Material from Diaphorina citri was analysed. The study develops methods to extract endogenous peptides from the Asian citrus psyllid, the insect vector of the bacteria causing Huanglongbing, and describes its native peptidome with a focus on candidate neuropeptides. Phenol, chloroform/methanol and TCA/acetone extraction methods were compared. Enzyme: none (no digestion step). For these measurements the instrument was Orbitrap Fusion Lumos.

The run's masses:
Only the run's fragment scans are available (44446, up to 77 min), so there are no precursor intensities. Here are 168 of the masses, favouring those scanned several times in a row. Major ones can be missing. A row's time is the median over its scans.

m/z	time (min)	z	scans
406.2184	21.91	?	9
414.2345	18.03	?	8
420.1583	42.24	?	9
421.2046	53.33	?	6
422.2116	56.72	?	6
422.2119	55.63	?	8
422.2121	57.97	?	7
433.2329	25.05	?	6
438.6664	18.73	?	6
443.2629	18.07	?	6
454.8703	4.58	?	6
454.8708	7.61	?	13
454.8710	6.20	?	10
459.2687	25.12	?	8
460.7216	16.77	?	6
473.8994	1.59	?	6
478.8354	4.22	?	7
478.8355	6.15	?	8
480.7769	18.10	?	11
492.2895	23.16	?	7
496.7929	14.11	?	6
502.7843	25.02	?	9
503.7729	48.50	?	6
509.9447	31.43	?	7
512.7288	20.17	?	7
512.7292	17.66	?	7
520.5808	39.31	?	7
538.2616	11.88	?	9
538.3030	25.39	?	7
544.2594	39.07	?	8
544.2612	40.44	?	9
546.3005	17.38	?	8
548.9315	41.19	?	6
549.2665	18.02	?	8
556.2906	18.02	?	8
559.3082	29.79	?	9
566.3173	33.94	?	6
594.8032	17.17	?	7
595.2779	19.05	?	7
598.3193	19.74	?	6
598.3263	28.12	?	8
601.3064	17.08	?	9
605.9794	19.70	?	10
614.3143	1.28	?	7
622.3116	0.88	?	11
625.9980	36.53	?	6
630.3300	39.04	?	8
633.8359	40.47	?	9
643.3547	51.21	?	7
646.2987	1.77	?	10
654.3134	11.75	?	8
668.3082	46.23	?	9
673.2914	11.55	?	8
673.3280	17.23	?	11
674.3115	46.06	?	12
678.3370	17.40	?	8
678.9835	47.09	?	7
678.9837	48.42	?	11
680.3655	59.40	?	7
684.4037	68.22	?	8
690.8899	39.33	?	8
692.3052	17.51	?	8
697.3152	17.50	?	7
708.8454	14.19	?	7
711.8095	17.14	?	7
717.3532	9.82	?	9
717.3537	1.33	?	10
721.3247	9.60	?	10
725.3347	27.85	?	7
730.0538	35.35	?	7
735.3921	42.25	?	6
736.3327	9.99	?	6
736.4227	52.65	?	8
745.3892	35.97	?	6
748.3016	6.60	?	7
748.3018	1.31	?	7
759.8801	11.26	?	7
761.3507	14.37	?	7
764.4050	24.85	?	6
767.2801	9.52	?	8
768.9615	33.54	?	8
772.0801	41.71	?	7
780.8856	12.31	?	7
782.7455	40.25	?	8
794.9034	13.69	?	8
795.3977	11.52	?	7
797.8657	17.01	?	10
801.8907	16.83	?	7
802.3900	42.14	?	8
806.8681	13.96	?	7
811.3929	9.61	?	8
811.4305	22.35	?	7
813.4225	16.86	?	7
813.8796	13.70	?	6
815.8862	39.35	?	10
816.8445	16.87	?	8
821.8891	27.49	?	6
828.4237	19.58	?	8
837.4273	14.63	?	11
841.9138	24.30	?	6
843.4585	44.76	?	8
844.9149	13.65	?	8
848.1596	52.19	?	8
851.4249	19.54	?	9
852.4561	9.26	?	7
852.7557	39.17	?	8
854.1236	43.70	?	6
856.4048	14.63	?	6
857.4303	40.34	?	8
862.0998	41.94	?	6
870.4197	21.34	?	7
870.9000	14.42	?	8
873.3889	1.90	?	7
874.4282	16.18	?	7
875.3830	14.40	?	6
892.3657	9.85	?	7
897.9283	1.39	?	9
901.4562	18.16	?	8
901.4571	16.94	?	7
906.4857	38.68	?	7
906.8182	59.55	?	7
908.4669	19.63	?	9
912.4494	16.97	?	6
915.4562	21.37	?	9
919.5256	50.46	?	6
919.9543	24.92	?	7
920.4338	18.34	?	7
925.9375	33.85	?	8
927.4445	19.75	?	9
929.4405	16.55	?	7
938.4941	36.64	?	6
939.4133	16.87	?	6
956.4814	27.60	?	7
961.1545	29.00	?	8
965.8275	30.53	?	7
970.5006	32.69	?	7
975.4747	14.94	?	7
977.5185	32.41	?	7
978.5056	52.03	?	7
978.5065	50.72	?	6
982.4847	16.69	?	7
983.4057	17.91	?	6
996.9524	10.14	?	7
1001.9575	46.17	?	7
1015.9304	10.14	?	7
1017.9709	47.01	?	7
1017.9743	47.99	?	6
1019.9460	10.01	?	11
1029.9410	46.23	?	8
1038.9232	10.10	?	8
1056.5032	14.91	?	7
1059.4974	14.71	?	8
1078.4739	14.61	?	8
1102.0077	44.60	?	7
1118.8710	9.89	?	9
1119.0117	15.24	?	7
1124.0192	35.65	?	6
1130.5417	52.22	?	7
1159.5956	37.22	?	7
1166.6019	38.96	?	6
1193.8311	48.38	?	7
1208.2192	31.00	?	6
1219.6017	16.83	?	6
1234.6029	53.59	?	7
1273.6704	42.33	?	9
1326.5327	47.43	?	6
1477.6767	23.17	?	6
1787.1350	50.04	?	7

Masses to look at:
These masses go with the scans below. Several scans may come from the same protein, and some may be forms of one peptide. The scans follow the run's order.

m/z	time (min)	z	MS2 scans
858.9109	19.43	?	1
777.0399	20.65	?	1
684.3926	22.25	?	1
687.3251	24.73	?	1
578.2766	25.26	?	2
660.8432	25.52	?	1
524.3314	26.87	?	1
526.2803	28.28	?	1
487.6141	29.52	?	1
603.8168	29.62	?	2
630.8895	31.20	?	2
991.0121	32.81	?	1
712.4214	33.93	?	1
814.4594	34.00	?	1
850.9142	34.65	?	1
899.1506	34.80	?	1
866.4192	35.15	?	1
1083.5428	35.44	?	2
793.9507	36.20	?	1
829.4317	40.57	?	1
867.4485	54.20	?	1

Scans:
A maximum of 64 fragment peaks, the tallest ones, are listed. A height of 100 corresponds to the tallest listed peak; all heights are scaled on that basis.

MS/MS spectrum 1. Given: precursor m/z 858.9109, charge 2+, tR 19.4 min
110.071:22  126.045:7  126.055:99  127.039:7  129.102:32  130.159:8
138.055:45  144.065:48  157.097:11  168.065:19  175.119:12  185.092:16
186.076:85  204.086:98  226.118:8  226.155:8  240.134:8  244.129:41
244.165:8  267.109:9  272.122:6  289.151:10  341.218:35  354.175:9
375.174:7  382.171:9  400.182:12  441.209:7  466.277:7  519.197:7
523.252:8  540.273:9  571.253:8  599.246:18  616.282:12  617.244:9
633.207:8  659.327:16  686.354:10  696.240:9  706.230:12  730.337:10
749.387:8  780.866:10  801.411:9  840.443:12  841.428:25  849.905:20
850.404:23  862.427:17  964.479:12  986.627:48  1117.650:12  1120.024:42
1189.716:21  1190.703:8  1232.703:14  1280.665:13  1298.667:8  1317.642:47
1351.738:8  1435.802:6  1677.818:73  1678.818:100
Likeliest peptide: SPSQPQQSQSFSSPPK (90%)
Fragment ions: 129.102 -> y1-H2O | 157.097 -> a2 | 185.092 -> b2 | 226.155 -> y2-H2O | 244.129 -> a3 | 244.165 -> y2 | 272.122 -> b3 | 341.218 -> y3 | 382.171 -> b4-H2O | 400.182 -> b4 | 659.327 -> y12++ | 749.387 -> y7 | 849.905 -> parent-H2O++ | 850.404 -> parent-NH3++ | 964.479 -> y9 | 1317.642 -> y12

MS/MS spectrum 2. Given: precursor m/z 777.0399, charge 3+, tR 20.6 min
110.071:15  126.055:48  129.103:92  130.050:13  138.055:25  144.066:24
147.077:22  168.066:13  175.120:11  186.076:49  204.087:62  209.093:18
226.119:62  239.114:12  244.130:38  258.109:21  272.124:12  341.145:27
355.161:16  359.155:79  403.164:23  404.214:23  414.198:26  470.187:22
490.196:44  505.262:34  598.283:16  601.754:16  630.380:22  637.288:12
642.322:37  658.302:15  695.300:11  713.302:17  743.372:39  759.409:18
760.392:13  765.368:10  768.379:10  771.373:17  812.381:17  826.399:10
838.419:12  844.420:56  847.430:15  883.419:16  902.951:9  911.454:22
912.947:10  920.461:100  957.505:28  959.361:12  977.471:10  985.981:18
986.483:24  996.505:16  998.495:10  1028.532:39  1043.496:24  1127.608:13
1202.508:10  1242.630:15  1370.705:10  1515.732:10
Likeliest peptide: DKDMPQEDKDVALTTHTKEQ (99%)
Fragment ions: 110.071 -> imm H | 130.050 -> y1-NH3 | 147.077 -> y1 | 226.119 -> b2-H2O | 239.114 -> int TH | 244.130 -> b2 | 258.109 -> y2-H2O | 341.145 -> b3-H2O | 355.161 -> int PQE | 359.155 -> b3 | 404.214 -> y3 | 414.198 -> y7-NH3++ | 470.187 -> int PQED | 490.196 -> b4 | 505.262 -> y4 | 598.283 -> int PQEDK | 601.754 -> b10++ | 642.322 -> y5 | 743.372 -> y6 | 771.373 -> parent-NH3+++ | 826.399 -> y7-H2O | 844.420 -> y7 | 911.454 -> y16-H2O++ | 920.461 -> y16++ | 957.505 -> y8 | 977.471 -> y17-NH3++ | 985.981 -> y17++ | 986.483 -> y17++ iso1 | 1028.532 -> y9 | 1043.496 -> y18++ | 1127.608 -> y10 | 1202.508 -> b10 | 1242.630 -> y11

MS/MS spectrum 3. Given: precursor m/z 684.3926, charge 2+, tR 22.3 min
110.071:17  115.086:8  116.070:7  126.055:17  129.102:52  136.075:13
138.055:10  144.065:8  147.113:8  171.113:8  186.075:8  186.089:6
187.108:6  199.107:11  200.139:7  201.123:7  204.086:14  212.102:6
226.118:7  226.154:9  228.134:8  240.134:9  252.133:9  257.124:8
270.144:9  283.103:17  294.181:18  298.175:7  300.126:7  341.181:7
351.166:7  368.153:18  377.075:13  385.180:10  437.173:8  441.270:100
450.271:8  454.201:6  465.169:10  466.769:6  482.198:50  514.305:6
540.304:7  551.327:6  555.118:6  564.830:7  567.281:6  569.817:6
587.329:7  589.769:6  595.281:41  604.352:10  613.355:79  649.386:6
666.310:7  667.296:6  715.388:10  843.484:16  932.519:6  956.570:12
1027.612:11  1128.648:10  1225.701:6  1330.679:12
Likeliest peptide: AAPTALKQHGVFK (99%)
Fragment ions: 110.071 -> imm H | 115.086 -> a2 | 129.102 -> y1-H2O | 147.113 -> y1 | 240.134 -> b3 | 252.133 -> int APT-H2O | 270.144 -> int APT | 294.181 -> y2 | 341.181 -> b4 | 450.271 -> y4 | 514.305 -> y9++ | 564.830 -> y10++ | 587.329 -> y5 | 604.352 -> y11-H2O++ | 613.355 -> y11++ | 715.388 -> y6 | 843.484 -> y7 | 956.570 -> y8 | 1027.612 -> y9 | 1128.648 -> y10 | 1225.701 -> y11

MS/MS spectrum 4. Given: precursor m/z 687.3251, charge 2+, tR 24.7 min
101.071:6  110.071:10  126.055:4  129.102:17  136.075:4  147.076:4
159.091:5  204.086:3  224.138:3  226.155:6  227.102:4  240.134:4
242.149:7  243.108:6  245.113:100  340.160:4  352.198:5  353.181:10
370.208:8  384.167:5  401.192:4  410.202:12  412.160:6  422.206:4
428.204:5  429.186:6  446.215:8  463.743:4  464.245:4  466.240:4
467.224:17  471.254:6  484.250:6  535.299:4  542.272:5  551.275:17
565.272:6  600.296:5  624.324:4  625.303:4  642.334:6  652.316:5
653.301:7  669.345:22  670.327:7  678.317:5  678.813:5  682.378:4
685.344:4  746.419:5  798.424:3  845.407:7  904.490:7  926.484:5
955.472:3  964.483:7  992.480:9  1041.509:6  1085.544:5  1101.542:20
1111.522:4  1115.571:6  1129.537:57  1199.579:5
Likeliest peptide: SSGTDQLRFHPE (99%)
Fragment ions: 101.071 -> imm Q | 110.071 -> imm H | 147.076 -> a2 | 227.102 -> y2-H2O | 242.149 -> int QL | 245.113 -> y2 | 463.743 -> y7++ | 464.245 -> y7++ iso1 | 565.272 -> b10++ | 600.296 -> y10++ | 678.317 -> parent-H2O++ | 678.813 -> parent-NH3++ | 685.344 -> y5 | 798.424 -> y6 | 845.407 -> b8 | 926.484 -> y7 | 964.483 -> a9 | 992.480 -> b9 | 1041.509 -> y8 | 1101.542 -> a10 | 1111.522 -> b10-H2O | 1129.537 -> b10 | 1199.579 -> y10

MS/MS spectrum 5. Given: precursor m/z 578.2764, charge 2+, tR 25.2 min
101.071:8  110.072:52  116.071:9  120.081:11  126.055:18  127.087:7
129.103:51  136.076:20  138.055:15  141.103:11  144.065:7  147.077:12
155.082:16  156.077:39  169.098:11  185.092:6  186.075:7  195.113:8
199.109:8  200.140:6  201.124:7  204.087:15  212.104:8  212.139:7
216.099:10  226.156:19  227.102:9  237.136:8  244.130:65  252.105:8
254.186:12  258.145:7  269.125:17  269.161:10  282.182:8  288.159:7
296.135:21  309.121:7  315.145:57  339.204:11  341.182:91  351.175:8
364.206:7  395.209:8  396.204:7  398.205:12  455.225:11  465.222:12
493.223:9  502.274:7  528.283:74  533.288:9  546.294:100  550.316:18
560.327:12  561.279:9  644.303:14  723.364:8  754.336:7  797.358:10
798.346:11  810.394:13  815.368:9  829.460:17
Likeliest peptide: NGPPSTFGGPPQ (99%)
Fragment ions: 101.071 -> imm Q | 120.081 -> imm F | 147.077 -> y1 | 212.104 -> int GGP | 227.102 -> y2-NH3 | 244.130 -> y2 | 269.125 -> b3 | 341.182 -> y3 | 398.205 -> y4 | 455.225 -> y5 | 797.358 -> b9-H2O | 798.346 -> b9-NH3 | 815.368 -> b9

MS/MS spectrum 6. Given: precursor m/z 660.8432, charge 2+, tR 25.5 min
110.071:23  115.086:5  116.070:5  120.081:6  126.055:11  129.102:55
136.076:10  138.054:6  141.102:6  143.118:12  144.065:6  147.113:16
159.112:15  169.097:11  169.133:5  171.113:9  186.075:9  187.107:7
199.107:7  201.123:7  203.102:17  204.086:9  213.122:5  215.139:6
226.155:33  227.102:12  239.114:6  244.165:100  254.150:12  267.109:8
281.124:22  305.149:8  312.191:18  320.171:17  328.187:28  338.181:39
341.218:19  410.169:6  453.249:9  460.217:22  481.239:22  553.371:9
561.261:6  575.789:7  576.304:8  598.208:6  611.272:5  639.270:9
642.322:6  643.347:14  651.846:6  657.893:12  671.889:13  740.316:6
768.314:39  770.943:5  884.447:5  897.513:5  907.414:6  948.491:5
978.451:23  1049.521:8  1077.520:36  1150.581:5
Likeliest peptide: GLSDEHEPLVPK (99%)
Fragment ions: 110.071 -> imm H | 129.102 -> y1-H2O | 143.118 -> a2 | 147.113 -> y1 | 171.113 -> b2 | 226.155 -> y2-H2O | 244.165 -> y2 | 553.371 -> y5 | 575.789 -> y10++ | 639.270 -> b6 | 740.316 -> a7 | 768.314 -> b7 | 978.451 -> b9 | 1049.521 -> a10 | 1077.520 -> b10 | 1150.581 -> y10

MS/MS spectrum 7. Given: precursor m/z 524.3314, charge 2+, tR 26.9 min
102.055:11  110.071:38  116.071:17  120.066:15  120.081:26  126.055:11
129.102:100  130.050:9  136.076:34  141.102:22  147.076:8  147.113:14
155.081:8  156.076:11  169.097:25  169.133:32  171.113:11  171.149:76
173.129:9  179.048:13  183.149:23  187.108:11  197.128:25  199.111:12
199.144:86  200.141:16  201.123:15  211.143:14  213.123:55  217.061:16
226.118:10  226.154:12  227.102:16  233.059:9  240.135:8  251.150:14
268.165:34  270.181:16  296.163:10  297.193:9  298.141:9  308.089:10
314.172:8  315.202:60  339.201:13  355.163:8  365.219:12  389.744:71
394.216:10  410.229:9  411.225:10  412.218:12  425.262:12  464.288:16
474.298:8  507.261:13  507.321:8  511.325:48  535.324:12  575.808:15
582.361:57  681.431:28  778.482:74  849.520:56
Likeliest peptide: VVAPVAPVPAK (98%)
Fragment ions: 129.102 -> y1-H2O | 141.102 -> int AP-CO | 147.113 -> y1 | 169.097 -> int AP | 169.133 -> int PV-CO | 171.113 -> int VA | 171.149 -> a2 | 197.128 -> int PV | 199.144 -> b2 | 200.141 -> y2-H2O | 201.123 -> y2-NH3 | 268.165 -> int VAP | 270.181 -> b3 | 297.193 -> y3-H2O | 315.202 -> y3 | 339.201 -> int APVA | 365.219 -> int PVAP | 389.744 -> y8++ | 425.262 -> y9++ | 464.288 -> int PVAPV | 511.325 -> y5 | 582.361 -> y6 | 681.431 -> y7 | 778.482 -> y8 | 849.520 -> y9

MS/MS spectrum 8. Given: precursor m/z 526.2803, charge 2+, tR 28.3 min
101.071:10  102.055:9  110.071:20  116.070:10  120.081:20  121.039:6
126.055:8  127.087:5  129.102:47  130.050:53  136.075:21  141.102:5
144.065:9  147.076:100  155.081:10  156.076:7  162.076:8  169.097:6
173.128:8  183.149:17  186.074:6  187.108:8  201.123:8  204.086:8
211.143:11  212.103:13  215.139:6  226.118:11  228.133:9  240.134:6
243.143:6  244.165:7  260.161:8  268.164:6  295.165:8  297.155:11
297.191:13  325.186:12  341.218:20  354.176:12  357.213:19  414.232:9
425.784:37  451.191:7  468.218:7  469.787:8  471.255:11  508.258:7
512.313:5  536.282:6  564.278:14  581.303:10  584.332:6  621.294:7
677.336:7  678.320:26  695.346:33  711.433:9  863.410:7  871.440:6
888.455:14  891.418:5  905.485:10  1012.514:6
Likeliest peptide: GPAQNLGGPLQ (99%)
Fragment ions: 101.071 -> imm Q | 127.087 -> a2 | 130.050 -> y1-NH3 | 141.102 -> int PA-CO | 147.076 -> y1 | 155.081 -> b2 | 169.097 -> int PA | 183.149 -> int PL-CO | 211.143 -> int PL | 212.103 -> int GGP | 226.118 -> b3 | 228.133 -> int NL | 260.161 -> y2 | 268.164 -> int GPL | 297.155 -> int PAQ | 325.186 -> int LGGP | 354.176 -> b4 | 357.213 -> y3 | 414.232 -> y4 | 451.191 -> b5-NH3 | 468.218 -> b5 | 471.255 -> y5 | 564.278 -> b6-NH3 | 581.303 -> b6 | 584.332 -> y6 | 621.294 -> b7-NH3 | 677.336 -> b8-H2O | 678.320 -> b8-NH3 | 695.346 -> b8 | 888.455 -> b10-NH3 | 905.485 -> b10

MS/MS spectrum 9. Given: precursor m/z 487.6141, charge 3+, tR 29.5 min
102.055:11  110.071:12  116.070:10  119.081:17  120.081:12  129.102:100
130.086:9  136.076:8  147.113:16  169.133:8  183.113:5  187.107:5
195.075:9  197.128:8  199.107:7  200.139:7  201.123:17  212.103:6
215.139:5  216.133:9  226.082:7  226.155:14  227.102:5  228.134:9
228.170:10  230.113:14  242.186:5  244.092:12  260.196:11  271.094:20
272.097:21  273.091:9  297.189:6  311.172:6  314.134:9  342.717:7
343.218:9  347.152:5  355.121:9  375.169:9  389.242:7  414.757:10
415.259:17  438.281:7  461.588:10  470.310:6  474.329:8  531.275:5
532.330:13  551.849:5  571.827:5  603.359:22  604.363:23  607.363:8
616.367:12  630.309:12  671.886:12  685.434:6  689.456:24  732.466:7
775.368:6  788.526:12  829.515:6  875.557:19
Likeliest peptide: TQENLSVSKTLLK (99%)
Fragment ions: 102.055 -> imm E | 129.102 -> y1-H2O | 130.086 -> y1-NH3 | 147.113 -> y1 | 212.103 -> b2-H2O | 230.113 -> b2 | 242.186 -> y2-H2O | 260.196 -> y2 | 438.281 -> y8++ | 474.329 -> y4 | 551.849 -> y10++ | 607.363 -> y11-H2O++ | 616.367 -> y11++ | 671.886 -> y12-NH3++ | 689.456 -> y6 | 788.526 -> y7 | 875.557 -> y8

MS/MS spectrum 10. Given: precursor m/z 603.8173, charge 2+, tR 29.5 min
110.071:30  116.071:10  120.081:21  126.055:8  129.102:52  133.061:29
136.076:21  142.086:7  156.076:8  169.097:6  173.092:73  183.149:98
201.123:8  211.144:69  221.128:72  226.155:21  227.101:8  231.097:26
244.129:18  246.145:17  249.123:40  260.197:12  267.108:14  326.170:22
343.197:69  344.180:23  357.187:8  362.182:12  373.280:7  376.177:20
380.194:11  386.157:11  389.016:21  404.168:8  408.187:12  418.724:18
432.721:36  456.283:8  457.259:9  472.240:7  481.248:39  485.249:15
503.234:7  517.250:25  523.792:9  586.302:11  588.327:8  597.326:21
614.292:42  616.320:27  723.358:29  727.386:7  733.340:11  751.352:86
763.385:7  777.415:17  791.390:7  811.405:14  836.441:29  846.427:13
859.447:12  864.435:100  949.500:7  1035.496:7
Likeliest peptide: TFVHEHLPIN (99%)
Fragment ions: 110.071 -> imm H | 120.081 -> imm F | 133.061 -> y1 | 183.149 -> int LP-CO | 211.144 -> int LP | 221.128 -> a2 | 246.145 -> y2 | 249.123 -> b2 | 267.108 -> int HE | 326.170 -> y3-NH3 | 343.197 -> y3 | 362.182 -> int EHL-H2O | 376.177 -> b6++ | 380.194 -> int EHL | 386.157 -> int HEH-H2O | 404.168 -> int HEH | 432.721 -> b7++ | 456.283 -> y4 | 472.240 -> b8-H2O++ | 481.248 -> b8++ | 485.249 -> b4 | 503.234 -> int VHEH | 517.250 -> int HEHL | 586.302 -> a5 | 614.292 -> b5 | 723.358 -> a6 | 733.340 -> b6-H2O | 751.352 -> b6 | 836.441 -> a7 | 846.427 -> b7-H2O | 859.447 -> y7 | 864.435 -> b7

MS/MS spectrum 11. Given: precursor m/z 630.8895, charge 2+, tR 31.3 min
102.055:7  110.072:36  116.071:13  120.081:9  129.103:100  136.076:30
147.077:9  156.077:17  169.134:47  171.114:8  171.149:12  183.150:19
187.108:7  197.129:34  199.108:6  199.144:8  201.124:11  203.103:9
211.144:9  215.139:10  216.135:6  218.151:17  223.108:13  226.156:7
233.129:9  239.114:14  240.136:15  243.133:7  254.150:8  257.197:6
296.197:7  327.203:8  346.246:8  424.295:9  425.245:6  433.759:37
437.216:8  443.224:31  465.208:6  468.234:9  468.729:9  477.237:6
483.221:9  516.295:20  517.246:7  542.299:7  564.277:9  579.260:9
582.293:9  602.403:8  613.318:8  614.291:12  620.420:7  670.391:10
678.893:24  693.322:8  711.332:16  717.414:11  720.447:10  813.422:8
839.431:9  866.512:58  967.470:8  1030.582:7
Likeliest peptide: VVPVPVKVPAQQ (99%)
Fragment ions: 147.077 -> y1 | 171.149 -> a2 | 199.144 -> b2 | 296.197 -> b3 | 424.295 -> int VPVK | 425.245 -> y8-NH3++ | 433.759 -> y8++ | 443.224 -> y4 | 542.299 -> y5 | 670.391 -> y6 | 866.512 -> y8

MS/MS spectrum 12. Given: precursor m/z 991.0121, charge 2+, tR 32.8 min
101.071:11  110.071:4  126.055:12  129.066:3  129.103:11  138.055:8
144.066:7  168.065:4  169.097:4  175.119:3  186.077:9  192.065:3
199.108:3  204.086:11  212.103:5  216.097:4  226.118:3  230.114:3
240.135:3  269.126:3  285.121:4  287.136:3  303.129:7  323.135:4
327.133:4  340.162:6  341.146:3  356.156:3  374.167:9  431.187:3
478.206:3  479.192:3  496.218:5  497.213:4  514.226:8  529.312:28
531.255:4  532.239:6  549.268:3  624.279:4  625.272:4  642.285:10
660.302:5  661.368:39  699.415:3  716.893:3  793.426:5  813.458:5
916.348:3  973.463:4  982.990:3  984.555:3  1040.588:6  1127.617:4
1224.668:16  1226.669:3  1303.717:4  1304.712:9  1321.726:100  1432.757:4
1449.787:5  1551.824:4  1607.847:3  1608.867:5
Likeliest peptide: SSQAGTQPPSGGLNGLPSGLR (99%)
Fragment ions: 101.071 -> imm Q | 129.066 -> int AG | 175.119 -> y1 | 212.103 -> int TQ-H2O | 216.097 -> int SQ | 226.118 -> int QP | 230.114 -> int TQ | 269.126 -> int SQA-H2O | 285.121 -> b3-H2O | 287.136 -> int SQA | 303.129 -> b3 | 356.156 -> b4-H2O | 374.167 -> b4 | 431.187 -> b5 | 514.226 -> b6-H2O | 529.312 -> y5 | 532.239 -> b6 | 642.285 -> b7-H2O | 660.302 -> b7 | 661.368 -> y14++ | 699.415 -> y7 | 813.458 -> y8 | 1040.588 -> y11 | 1127.617 -> y12 | 1224.668 -> y13 | 1303.717 -> y14-H2O | 1304.712 -> y14-NH3 | 1321.726 -> y14 | 1432.757 -> y15-NH3 | 1449.787 -> y15 | 1607.847 -> y17

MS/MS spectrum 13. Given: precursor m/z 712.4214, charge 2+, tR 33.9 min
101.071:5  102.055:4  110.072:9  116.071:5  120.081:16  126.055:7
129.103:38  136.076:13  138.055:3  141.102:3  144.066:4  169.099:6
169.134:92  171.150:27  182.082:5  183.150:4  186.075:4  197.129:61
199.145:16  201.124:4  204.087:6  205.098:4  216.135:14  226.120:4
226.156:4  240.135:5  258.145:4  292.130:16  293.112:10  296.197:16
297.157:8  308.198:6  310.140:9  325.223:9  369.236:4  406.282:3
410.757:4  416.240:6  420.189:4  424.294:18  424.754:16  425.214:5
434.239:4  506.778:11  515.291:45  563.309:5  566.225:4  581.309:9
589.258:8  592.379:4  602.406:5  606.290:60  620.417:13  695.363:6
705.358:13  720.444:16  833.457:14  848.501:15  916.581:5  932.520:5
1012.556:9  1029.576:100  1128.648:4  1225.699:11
Compared with scan 11, this peptide measures about 163.06 Da heavier. Recurring here: that scan's b2 and b3. Shifted by that mass: scan 11's y1 to 310.140 (y2 here), y4 to 606.290 (y5 here), y5 to 705.358 (y6 here), y6 to 833.457 (y7 here), y8 to 1029.576 (y9 here).
Likeliest peptide: VVPVPVKVPAQQY (99%)
Fragment ions: 101.071 -> imm Q | 136.076 -> imm Y | 141.102 -> int PA-CO | 169.099 -> int PA | 169.134 -> int VP-CO | 171.150 -> a2 | 182.082 -> y1 | 197.129 -> int VP | 199.145 -> b2 | 292.130 -> y2-H2O | 293.112 -> y2-NH3 | 296.197 -> b3 | 297.157 -> int PAQ | 310.140 -> y2 | 325.223 -> int PVK | 420.189 -> y3-H2O | 424.294 -> int VPVK | 425.214 -> int PAQQ | 506.778 -> y9-NH3++ | 515.291 -> y9++ | 589.258 -> y5-NH3 | 592.379 -> int PVKVPA | 606.290 -> y5 | 620.417 -> int PVPVKV | 705.358 -> y6 | 833.457 -> y7 | 932.520 -> y8 | 1012.556 -> y9-NH3 | 1029.576 -> y9 | 1128.648 -> y10 | 1225.699 -> y11

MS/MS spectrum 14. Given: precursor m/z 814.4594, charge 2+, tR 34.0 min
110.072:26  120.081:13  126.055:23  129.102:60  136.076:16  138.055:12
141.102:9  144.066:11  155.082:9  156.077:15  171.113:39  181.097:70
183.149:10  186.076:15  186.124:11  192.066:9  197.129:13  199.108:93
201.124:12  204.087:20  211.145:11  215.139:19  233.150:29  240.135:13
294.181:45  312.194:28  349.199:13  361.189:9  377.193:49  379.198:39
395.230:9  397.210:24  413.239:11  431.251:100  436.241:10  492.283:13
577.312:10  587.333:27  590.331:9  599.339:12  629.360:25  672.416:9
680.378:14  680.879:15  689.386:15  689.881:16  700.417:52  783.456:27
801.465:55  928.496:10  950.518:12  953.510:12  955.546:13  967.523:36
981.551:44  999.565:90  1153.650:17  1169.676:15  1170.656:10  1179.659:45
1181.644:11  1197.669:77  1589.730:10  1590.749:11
Likeliest peptide: APAHPIITPTPTPTIT (99%)
Fragment ions: 110.072 -> imm H | 141.102 -> a2 | 171.113 -> int TP-CO | 181.097 -> int TP-H2O | 183.149 -> int PI-CO | 199.108 -> int TP | 211.145 -> int PI | 215.139 -> y2-H2O | 233.150 -> y2 | 240.135 -> b3 | 294.181 -> int ITP-H2O | 312.194 -> int ITP | 349.199 -> a4 | 377.193 -> b4 | 397.210 -> int TPTP | 413.239 -> y4-H2O | 431.251 -> y4 | 587.333 -> b6 | 590.331 -> b12-H2O++ | 599.339 -> b12++ | 629.360 -> y6 | 672.416 -> a7 | 689.386 -> b14-H2O++ | 700.417 -> b7 | 783.456 -> b8-H2O | 801.465 -> b8 | 928.496 -> y9 | 981.551 -> b10-H2O | 999.565 -> b10 | 1169.676 -> a12 | 1179.659 -> b12-H2O | 1197.669 -> b12

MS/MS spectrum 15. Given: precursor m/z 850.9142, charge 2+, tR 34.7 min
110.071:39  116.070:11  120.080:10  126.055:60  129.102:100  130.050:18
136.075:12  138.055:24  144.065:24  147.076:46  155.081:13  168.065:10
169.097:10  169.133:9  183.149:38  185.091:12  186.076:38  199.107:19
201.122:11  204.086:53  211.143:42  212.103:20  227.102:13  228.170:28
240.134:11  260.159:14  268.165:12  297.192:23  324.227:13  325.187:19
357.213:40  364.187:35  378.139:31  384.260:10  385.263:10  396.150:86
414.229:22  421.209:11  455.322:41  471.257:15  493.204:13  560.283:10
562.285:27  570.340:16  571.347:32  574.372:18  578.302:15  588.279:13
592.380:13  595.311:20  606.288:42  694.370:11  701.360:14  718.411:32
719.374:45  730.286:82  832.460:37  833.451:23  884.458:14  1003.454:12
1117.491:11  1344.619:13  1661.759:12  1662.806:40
Compared with scan 8, the neutral mass is about 649.27 Da heavier. Recurring here: scan 8's y1, y2, y3, y4 and y5. Moved by the same mass: scan 8's b4 to 1003.454 (b11 here), b5 to 1117.491 (b12 here), b8 to 1344.619 (b15 here).
Likeliest peptide: SPSSSFGGPAQNLGGPLQ (90%)
Fragment ions: 120.080 -> imm F | 130.050 -> y1-NH3 | 147.076 -> y1 | 185.091 -> b2 | 260.159 -> y2 | 357.213 -> y3 | 414.229 -> y4 | 471.257 -> y5 | 1003.454 -> b11 | 1117.491 -> b12 | 1344.619 -> b15

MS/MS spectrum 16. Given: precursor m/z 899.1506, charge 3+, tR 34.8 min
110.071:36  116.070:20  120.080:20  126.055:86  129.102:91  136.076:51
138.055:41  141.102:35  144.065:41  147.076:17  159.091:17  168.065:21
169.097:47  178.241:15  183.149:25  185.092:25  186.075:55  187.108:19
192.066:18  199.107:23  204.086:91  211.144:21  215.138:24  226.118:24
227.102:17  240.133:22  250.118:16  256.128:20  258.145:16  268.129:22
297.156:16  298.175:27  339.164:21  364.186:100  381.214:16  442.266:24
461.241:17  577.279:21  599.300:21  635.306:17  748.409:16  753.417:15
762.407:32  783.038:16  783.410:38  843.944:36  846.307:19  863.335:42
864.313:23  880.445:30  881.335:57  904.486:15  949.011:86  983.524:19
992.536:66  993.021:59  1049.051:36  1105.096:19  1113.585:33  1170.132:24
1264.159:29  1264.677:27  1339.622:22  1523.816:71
Likeliest peptide: APSTLELSPIYPSDKLRLHKETEA (90%)
Fragment ions: 110.071 -> imm H | 136.076 -> imm Y | 141.102 -> a2 | 169.097 -> b2 | 256.128 -> b3 | 298.175 -> int LSP | 339.164 -> b4-H2O | 461.241 -> int SPIY | 577.279 -> y5 | 599.300 -> b6 | 753.417 -> y13-H2O++ | 762.407 -> y13++ | 843.944 -> y14++ | 949.011 -> y16++ | 983.524 -> y8 | 992.536 -> y17++ | 1049.051 -> y18++ | 1113.585 -> y19++ | 1170.132 -> y20++ | 1264.159 -> y22++ | 1523.816 -> y13

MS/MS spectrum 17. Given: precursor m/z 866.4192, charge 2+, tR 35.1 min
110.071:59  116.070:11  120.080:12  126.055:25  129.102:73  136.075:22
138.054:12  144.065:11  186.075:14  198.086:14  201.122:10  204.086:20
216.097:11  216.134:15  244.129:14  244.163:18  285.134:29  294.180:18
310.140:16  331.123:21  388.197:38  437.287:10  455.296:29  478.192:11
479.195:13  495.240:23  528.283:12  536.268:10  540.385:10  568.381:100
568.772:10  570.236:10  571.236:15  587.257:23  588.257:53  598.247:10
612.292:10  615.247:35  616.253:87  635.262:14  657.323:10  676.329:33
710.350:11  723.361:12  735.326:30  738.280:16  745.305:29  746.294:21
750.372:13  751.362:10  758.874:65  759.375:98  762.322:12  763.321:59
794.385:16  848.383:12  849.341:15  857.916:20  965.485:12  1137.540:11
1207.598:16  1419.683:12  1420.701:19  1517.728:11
Likeliest peptide: QSPPDGSVVAHEFSKF (99%)
Fragment ions: 110.071 -> imm H | 120.080 -> imm F | 198.086 -> b2-H2O | 216.097 -> b2 | 244.129 -> int GSV | 294.180 -> y2 | 310.140 -> int PPD | 528.283 -> y4 | 657.323 -> y5 | 676.329 -> b13++ | 710.350 -> y13++ | 750.372 -> y14-NH3++ | 758.874 -> y14++ | 759.375 -> y14++ iso1 | 794.385 -> y6 | 848.383 -> y7-NH3 | 857.916 -> parent-NH3++ | 1207.598 -> y11 | 1419.683 -> y13

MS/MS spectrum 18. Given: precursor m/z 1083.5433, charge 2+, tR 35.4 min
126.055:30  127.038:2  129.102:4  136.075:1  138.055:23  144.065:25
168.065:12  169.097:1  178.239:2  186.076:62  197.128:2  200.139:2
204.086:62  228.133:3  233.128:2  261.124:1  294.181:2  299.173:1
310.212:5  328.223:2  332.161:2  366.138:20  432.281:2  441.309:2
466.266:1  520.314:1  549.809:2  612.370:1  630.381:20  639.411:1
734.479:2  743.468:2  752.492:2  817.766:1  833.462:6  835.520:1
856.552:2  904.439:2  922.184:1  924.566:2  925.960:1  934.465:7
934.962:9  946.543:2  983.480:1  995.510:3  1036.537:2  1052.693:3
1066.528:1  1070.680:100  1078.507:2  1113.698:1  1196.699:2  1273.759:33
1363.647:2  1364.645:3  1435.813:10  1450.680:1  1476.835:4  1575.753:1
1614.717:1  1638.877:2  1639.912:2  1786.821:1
Likeliest peptide: NIAPPVSSGVNFYGNNSSTLK (60%)
Fragment ions: 129.102 -> y1-H2O | 136.075 -> imm Y | 200.139 -> a2 | 228.133 -> b2 | 299.173 -> b3 | 925.960 -> y18-NH3++ | 934.465 -> y18++ | 934.962 -> y18++ iso1 | 983.480 -> y9 | 1036.537 -> b11

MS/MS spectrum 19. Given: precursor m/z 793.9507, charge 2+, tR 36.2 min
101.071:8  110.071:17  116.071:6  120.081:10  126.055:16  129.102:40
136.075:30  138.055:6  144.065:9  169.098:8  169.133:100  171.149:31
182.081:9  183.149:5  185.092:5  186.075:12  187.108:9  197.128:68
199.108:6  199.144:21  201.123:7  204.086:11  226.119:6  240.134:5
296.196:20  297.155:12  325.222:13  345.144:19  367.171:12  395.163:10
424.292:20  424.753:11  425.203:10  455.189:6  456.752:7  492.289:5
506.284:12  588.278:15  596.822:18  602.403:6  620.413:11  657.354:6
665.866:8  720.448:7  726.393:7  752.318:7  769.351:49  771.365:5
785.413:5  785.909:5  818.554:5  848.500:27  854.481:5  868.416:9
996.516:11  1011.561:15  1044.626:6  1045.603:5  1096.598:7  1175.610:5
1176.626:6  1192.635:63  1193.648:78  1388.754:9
Relative to scan 13, this peptide measures about 163.06 Da heavier. The peaks in common include scan 13's b2, b3 and y1. Shifted by that mass, divided by the ion's charge: scan 13's y5 to 769.351 (y6 here), y6 to 868.416 (y7 here), y7 to 996.516 (y8 here), y9 to 1192.635 (y10 here), y9++ to 596.822 (y10++ here).
Likeliest peptide: VVPVPVKVPAQQYY (99%)
Fragment ions: 101.071 -> imm Q | 136.075 -> imm Y | 171.149 -> a2 | 182.081 -> y1 | 199.144 -> b2 | 296.196 -> b3 | 297.155 -> int PAQ | 325.222 -> int PVK | 345.144 -> y2 | 424.292 -> int VPVK | 455.189 -> y3-H2O | 588.278 -> int PAQQY | 596.822 -> y10++ | 620.413 -> int PVPVKV | 752.318 -> y6-NH3 | 769.351 -> y6 | 818.554 -> b8 | 868.416 -> y7 | 996.516 -> y8 | 1175.610 -> y10-NH3 | 1192.635 -> y10 | 1193.648 -> y10 iso1 | 1388.754 -> y12

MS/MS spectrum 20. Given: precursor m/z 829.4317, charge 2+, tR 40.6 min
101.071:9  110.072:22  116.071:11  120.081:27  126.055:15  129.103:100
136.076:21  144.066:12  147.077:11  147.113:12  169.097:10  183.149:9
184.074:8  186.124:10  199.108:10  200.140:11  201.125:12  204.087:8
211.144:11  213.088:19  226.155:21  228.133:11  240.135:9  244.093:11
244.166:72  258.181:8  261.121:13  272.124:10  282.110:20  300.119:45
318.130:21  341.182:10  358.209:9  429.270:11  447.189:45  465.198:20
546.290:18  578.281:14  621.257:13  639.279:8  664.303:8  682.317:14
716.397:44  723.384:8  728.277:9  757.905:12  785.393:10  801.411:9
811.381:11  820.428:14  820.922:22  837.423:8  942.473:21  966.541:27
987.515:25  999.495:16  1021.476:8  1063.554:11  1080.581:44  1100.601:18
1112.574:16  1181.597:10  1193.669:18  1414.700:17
Likeliest peptide: (+42.01)-TSSFINHLGLSTNPK (99%)
Fragment ions: 110.072 -> imm H | 116.071 -> a1 | 120.081 -> imm F | 129.103 -> y1-H2O | 144.066 -> b1 | 147.113 -> y1 | 200.140 -> int IN-CO | 201.125 -> int LS | 213.088 -> b2-H2O | 226.155 -> y2-H2O | 228.133 -> int IN | 244.166 -> y2 | 300.119 -> b3-H2O | 318.130 -> b3 | 341.182 -> y3-NH3 | 358.209 -> y3 | 447.189 -> b4-H2O | 465.198 -> b4 | 546.290 -> y5 | 578.281 -> b5 | 716.397 -> y7 | 757.905 -> y14++ | 811.381 -> b7-H2O | 820.428 -> parent-H2O++ | 820.922 -> parent-NH3++ | 942.473 -> b8 | 966.541 -> y9 | 999.495 -> b9 | 1063.554 -> y10-NH3 | 1080.581 -> y10 | 1112.574 -> b10 | 1181.597 -> b11-H2O | 1193.669 -> y11 | 1414.700 -> b13

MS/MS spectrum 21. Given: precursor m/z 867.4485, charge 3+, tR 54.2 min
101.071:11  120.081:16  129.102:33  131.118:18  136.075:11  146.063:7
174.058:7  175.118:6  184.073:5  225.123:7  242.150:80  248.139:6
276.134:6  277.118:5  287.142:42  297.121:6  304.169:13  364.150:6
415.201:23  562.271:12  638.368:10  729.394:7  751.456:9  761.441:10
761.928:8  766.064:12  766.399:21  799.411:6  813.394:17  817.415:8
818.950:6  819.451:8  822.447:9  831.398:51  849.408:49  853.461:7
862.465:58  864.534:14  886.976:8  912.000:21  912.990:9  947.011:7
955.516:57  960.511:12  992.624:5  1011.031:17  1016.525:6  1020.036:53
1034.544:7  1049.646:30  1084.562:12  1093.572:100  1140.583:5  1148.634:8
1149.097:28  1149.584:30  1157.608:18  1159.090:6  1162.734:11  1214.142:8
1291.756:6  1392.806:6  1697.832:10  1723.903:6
Likeliest peptide: (+42.01)-MLQFESVSDETEIGKLLRSKFT (99%)
Fragment ions: 101.071 -> imm Q | 120.081 -> imm F | 146.063 -> a1 | 174.058 -> b1 | 242.150 -> int LQ | 248.139 -> int QF-CO | 276.134 -> int QF | 277.118 -> int FE | 287.142 -> b2 | 364.150 -> int FES | 415.201 -> b3 | 562.271 -> b4 | 638.368 -> y5 | 761.441 -> y13++ | 818.950 -> y14++ | 819.451 -> y14++ iso1 | 853.461 -> y15-H2O++ | 862.465 -> y15++ | 864.534 -> y7 | 912.000 -> y16++ | 947.011 -> y17-NH3++ | 955.516 -> y17++ | 992.624 -> y8 | 1011.031 -> y18-H2O++ | 1020.036 -> y18++ | 1049.646 -> y9 | 1084.562 -> y19-H2O++ | 1093.572 -> y19++ | 1149.097 -> y20-NH3++ | 1157.608 -> y20++ | 1159.090 -> b20-NH3++ | 1162.734 -> y10 | 1214.142 -> y21++ | 1392.806 -> y12

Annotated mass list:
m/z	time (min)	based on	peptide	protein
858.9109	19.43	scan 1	SPSQPQQSQSFSSPPK	Collagen alpha-1(III) chain (A0A3Q0J477)
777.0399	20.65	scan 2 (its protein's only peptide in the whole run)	DKDMPQEDKDVALTTHTKEQ	Acyl-CoA Delta(11) desaturase isoform X1 (A0A1S4EHT5) (rests on one peptide)
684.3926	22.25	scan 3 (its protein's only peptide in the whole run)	AAPTALKQHGVFK	Glutathione-independent glyoxalase DJR-1.1-like (A0A1S3CX43) (rests on one peptide)
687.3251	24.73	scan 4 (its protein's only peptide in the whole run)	SSGTDQLRFHPE	Uncharacterized protein ZC21.3-like (A0A3Q0JGE8) (rests on one peptide)
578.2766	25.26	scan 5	NGPPSTFGGPPQ	Collagen alpha-1(III) chain (A0A3Q0J477)
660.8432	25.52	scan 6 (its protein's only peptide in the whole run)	GLSDEHEPLVPK	ABCG17 (rests on one peptide)
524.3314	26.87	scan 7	VVAPVAPVPAK	Cuticle protein 8-like (A0A1S4EF94)
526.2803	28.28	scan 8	GPAQNLGGPLQ	Collagen alpha-1(III) chain (A0A3Q0J477)
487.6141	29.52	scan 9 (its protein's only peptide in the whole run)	TQENLSVSKTLLK	Adhesive plaque matrix protein-like (A0A3Q0JGZ0) (rests on one peptide)
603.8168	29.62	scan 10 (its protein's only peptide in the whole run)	TFVHEHLPIN	Delta-1-pyrroline-5-carboxylate synthase (A0A3Q0J2Y8) (rests on one peptide)
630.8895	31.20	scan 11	VVPVPVKVPAQQ	Cuticle protein 8-like (A0A1S4EF94)
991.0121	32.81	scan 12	SSQAGTQPPSGGLNGLPSGLR	Collagen alpha-1(III) chain (A0A3Q0J477)
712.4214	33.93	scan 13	VVPVPVKVPAQQY	Cuticle protein 8-like (A0A1S4EF94)
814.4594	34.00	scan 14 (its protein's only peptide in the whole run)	APAHPIITPTPTPTIT	ADP-ribosylation factor GTPase-activating protein 2-like (A0A1S4ET80) (rests on one peptide)
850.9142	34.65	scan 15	SPSSSFGGPAQNLGGPLQ	Collagen alpha-1(III) chain (A0A3Q0J477)
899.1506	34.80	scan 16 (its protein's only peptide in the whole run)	APSTLELSPIYPSDKLRLHKETEA	Innexin (A0A1S3CXD3) (rests on one peptide)
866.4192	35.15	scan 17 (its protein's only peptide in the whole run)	QSPPDGSVVAHEFSKF	High-affinity choline transporter 1-like (A0A3Q0J5C7) (rests on one peptide)
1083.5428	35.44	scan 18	NIAPPVSSGVNFYGNNSSTLK (uncertain)	Collagen alpha-1(III) chain (A0A3Q0J477), if the peptide is right
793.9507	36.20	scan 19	VVPVPVKVPAQQYY	Cuticle protein 8-like (A0A1S4EF94)
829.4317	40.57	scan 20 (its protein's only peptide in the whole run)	(+42.01)-TSSFINHLGLSTNPK	ARL-6-interacting protein 1 homolog (A0A3Q0J8Y4) (rests on one peptide)
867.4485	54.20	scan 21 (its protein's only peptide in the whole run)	(+42.01)-MLQFESVSDETEIGKLLRSKFT	Estrogen sulfotransferase-like (A0A3Q0JAI4) (rests on one peptide)

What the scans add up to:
- Scans 1, 5, 8, 12 and 15: 5 peptides of Collagen alpha-1(III) chain (LOC103512163, A0A3Q0J477). These scans cover residues 544-559, 638-658, 725-736, 812-822 and 848-865 of its 1865 residues. Scan 18 may belong here too.
- Scans 7, 11, 13 and 19: 4 peptides of Cuticle protein 8-like (LOC103512186, A0A1S4EF94). These scans cover residues 129-153 of its 259 residues.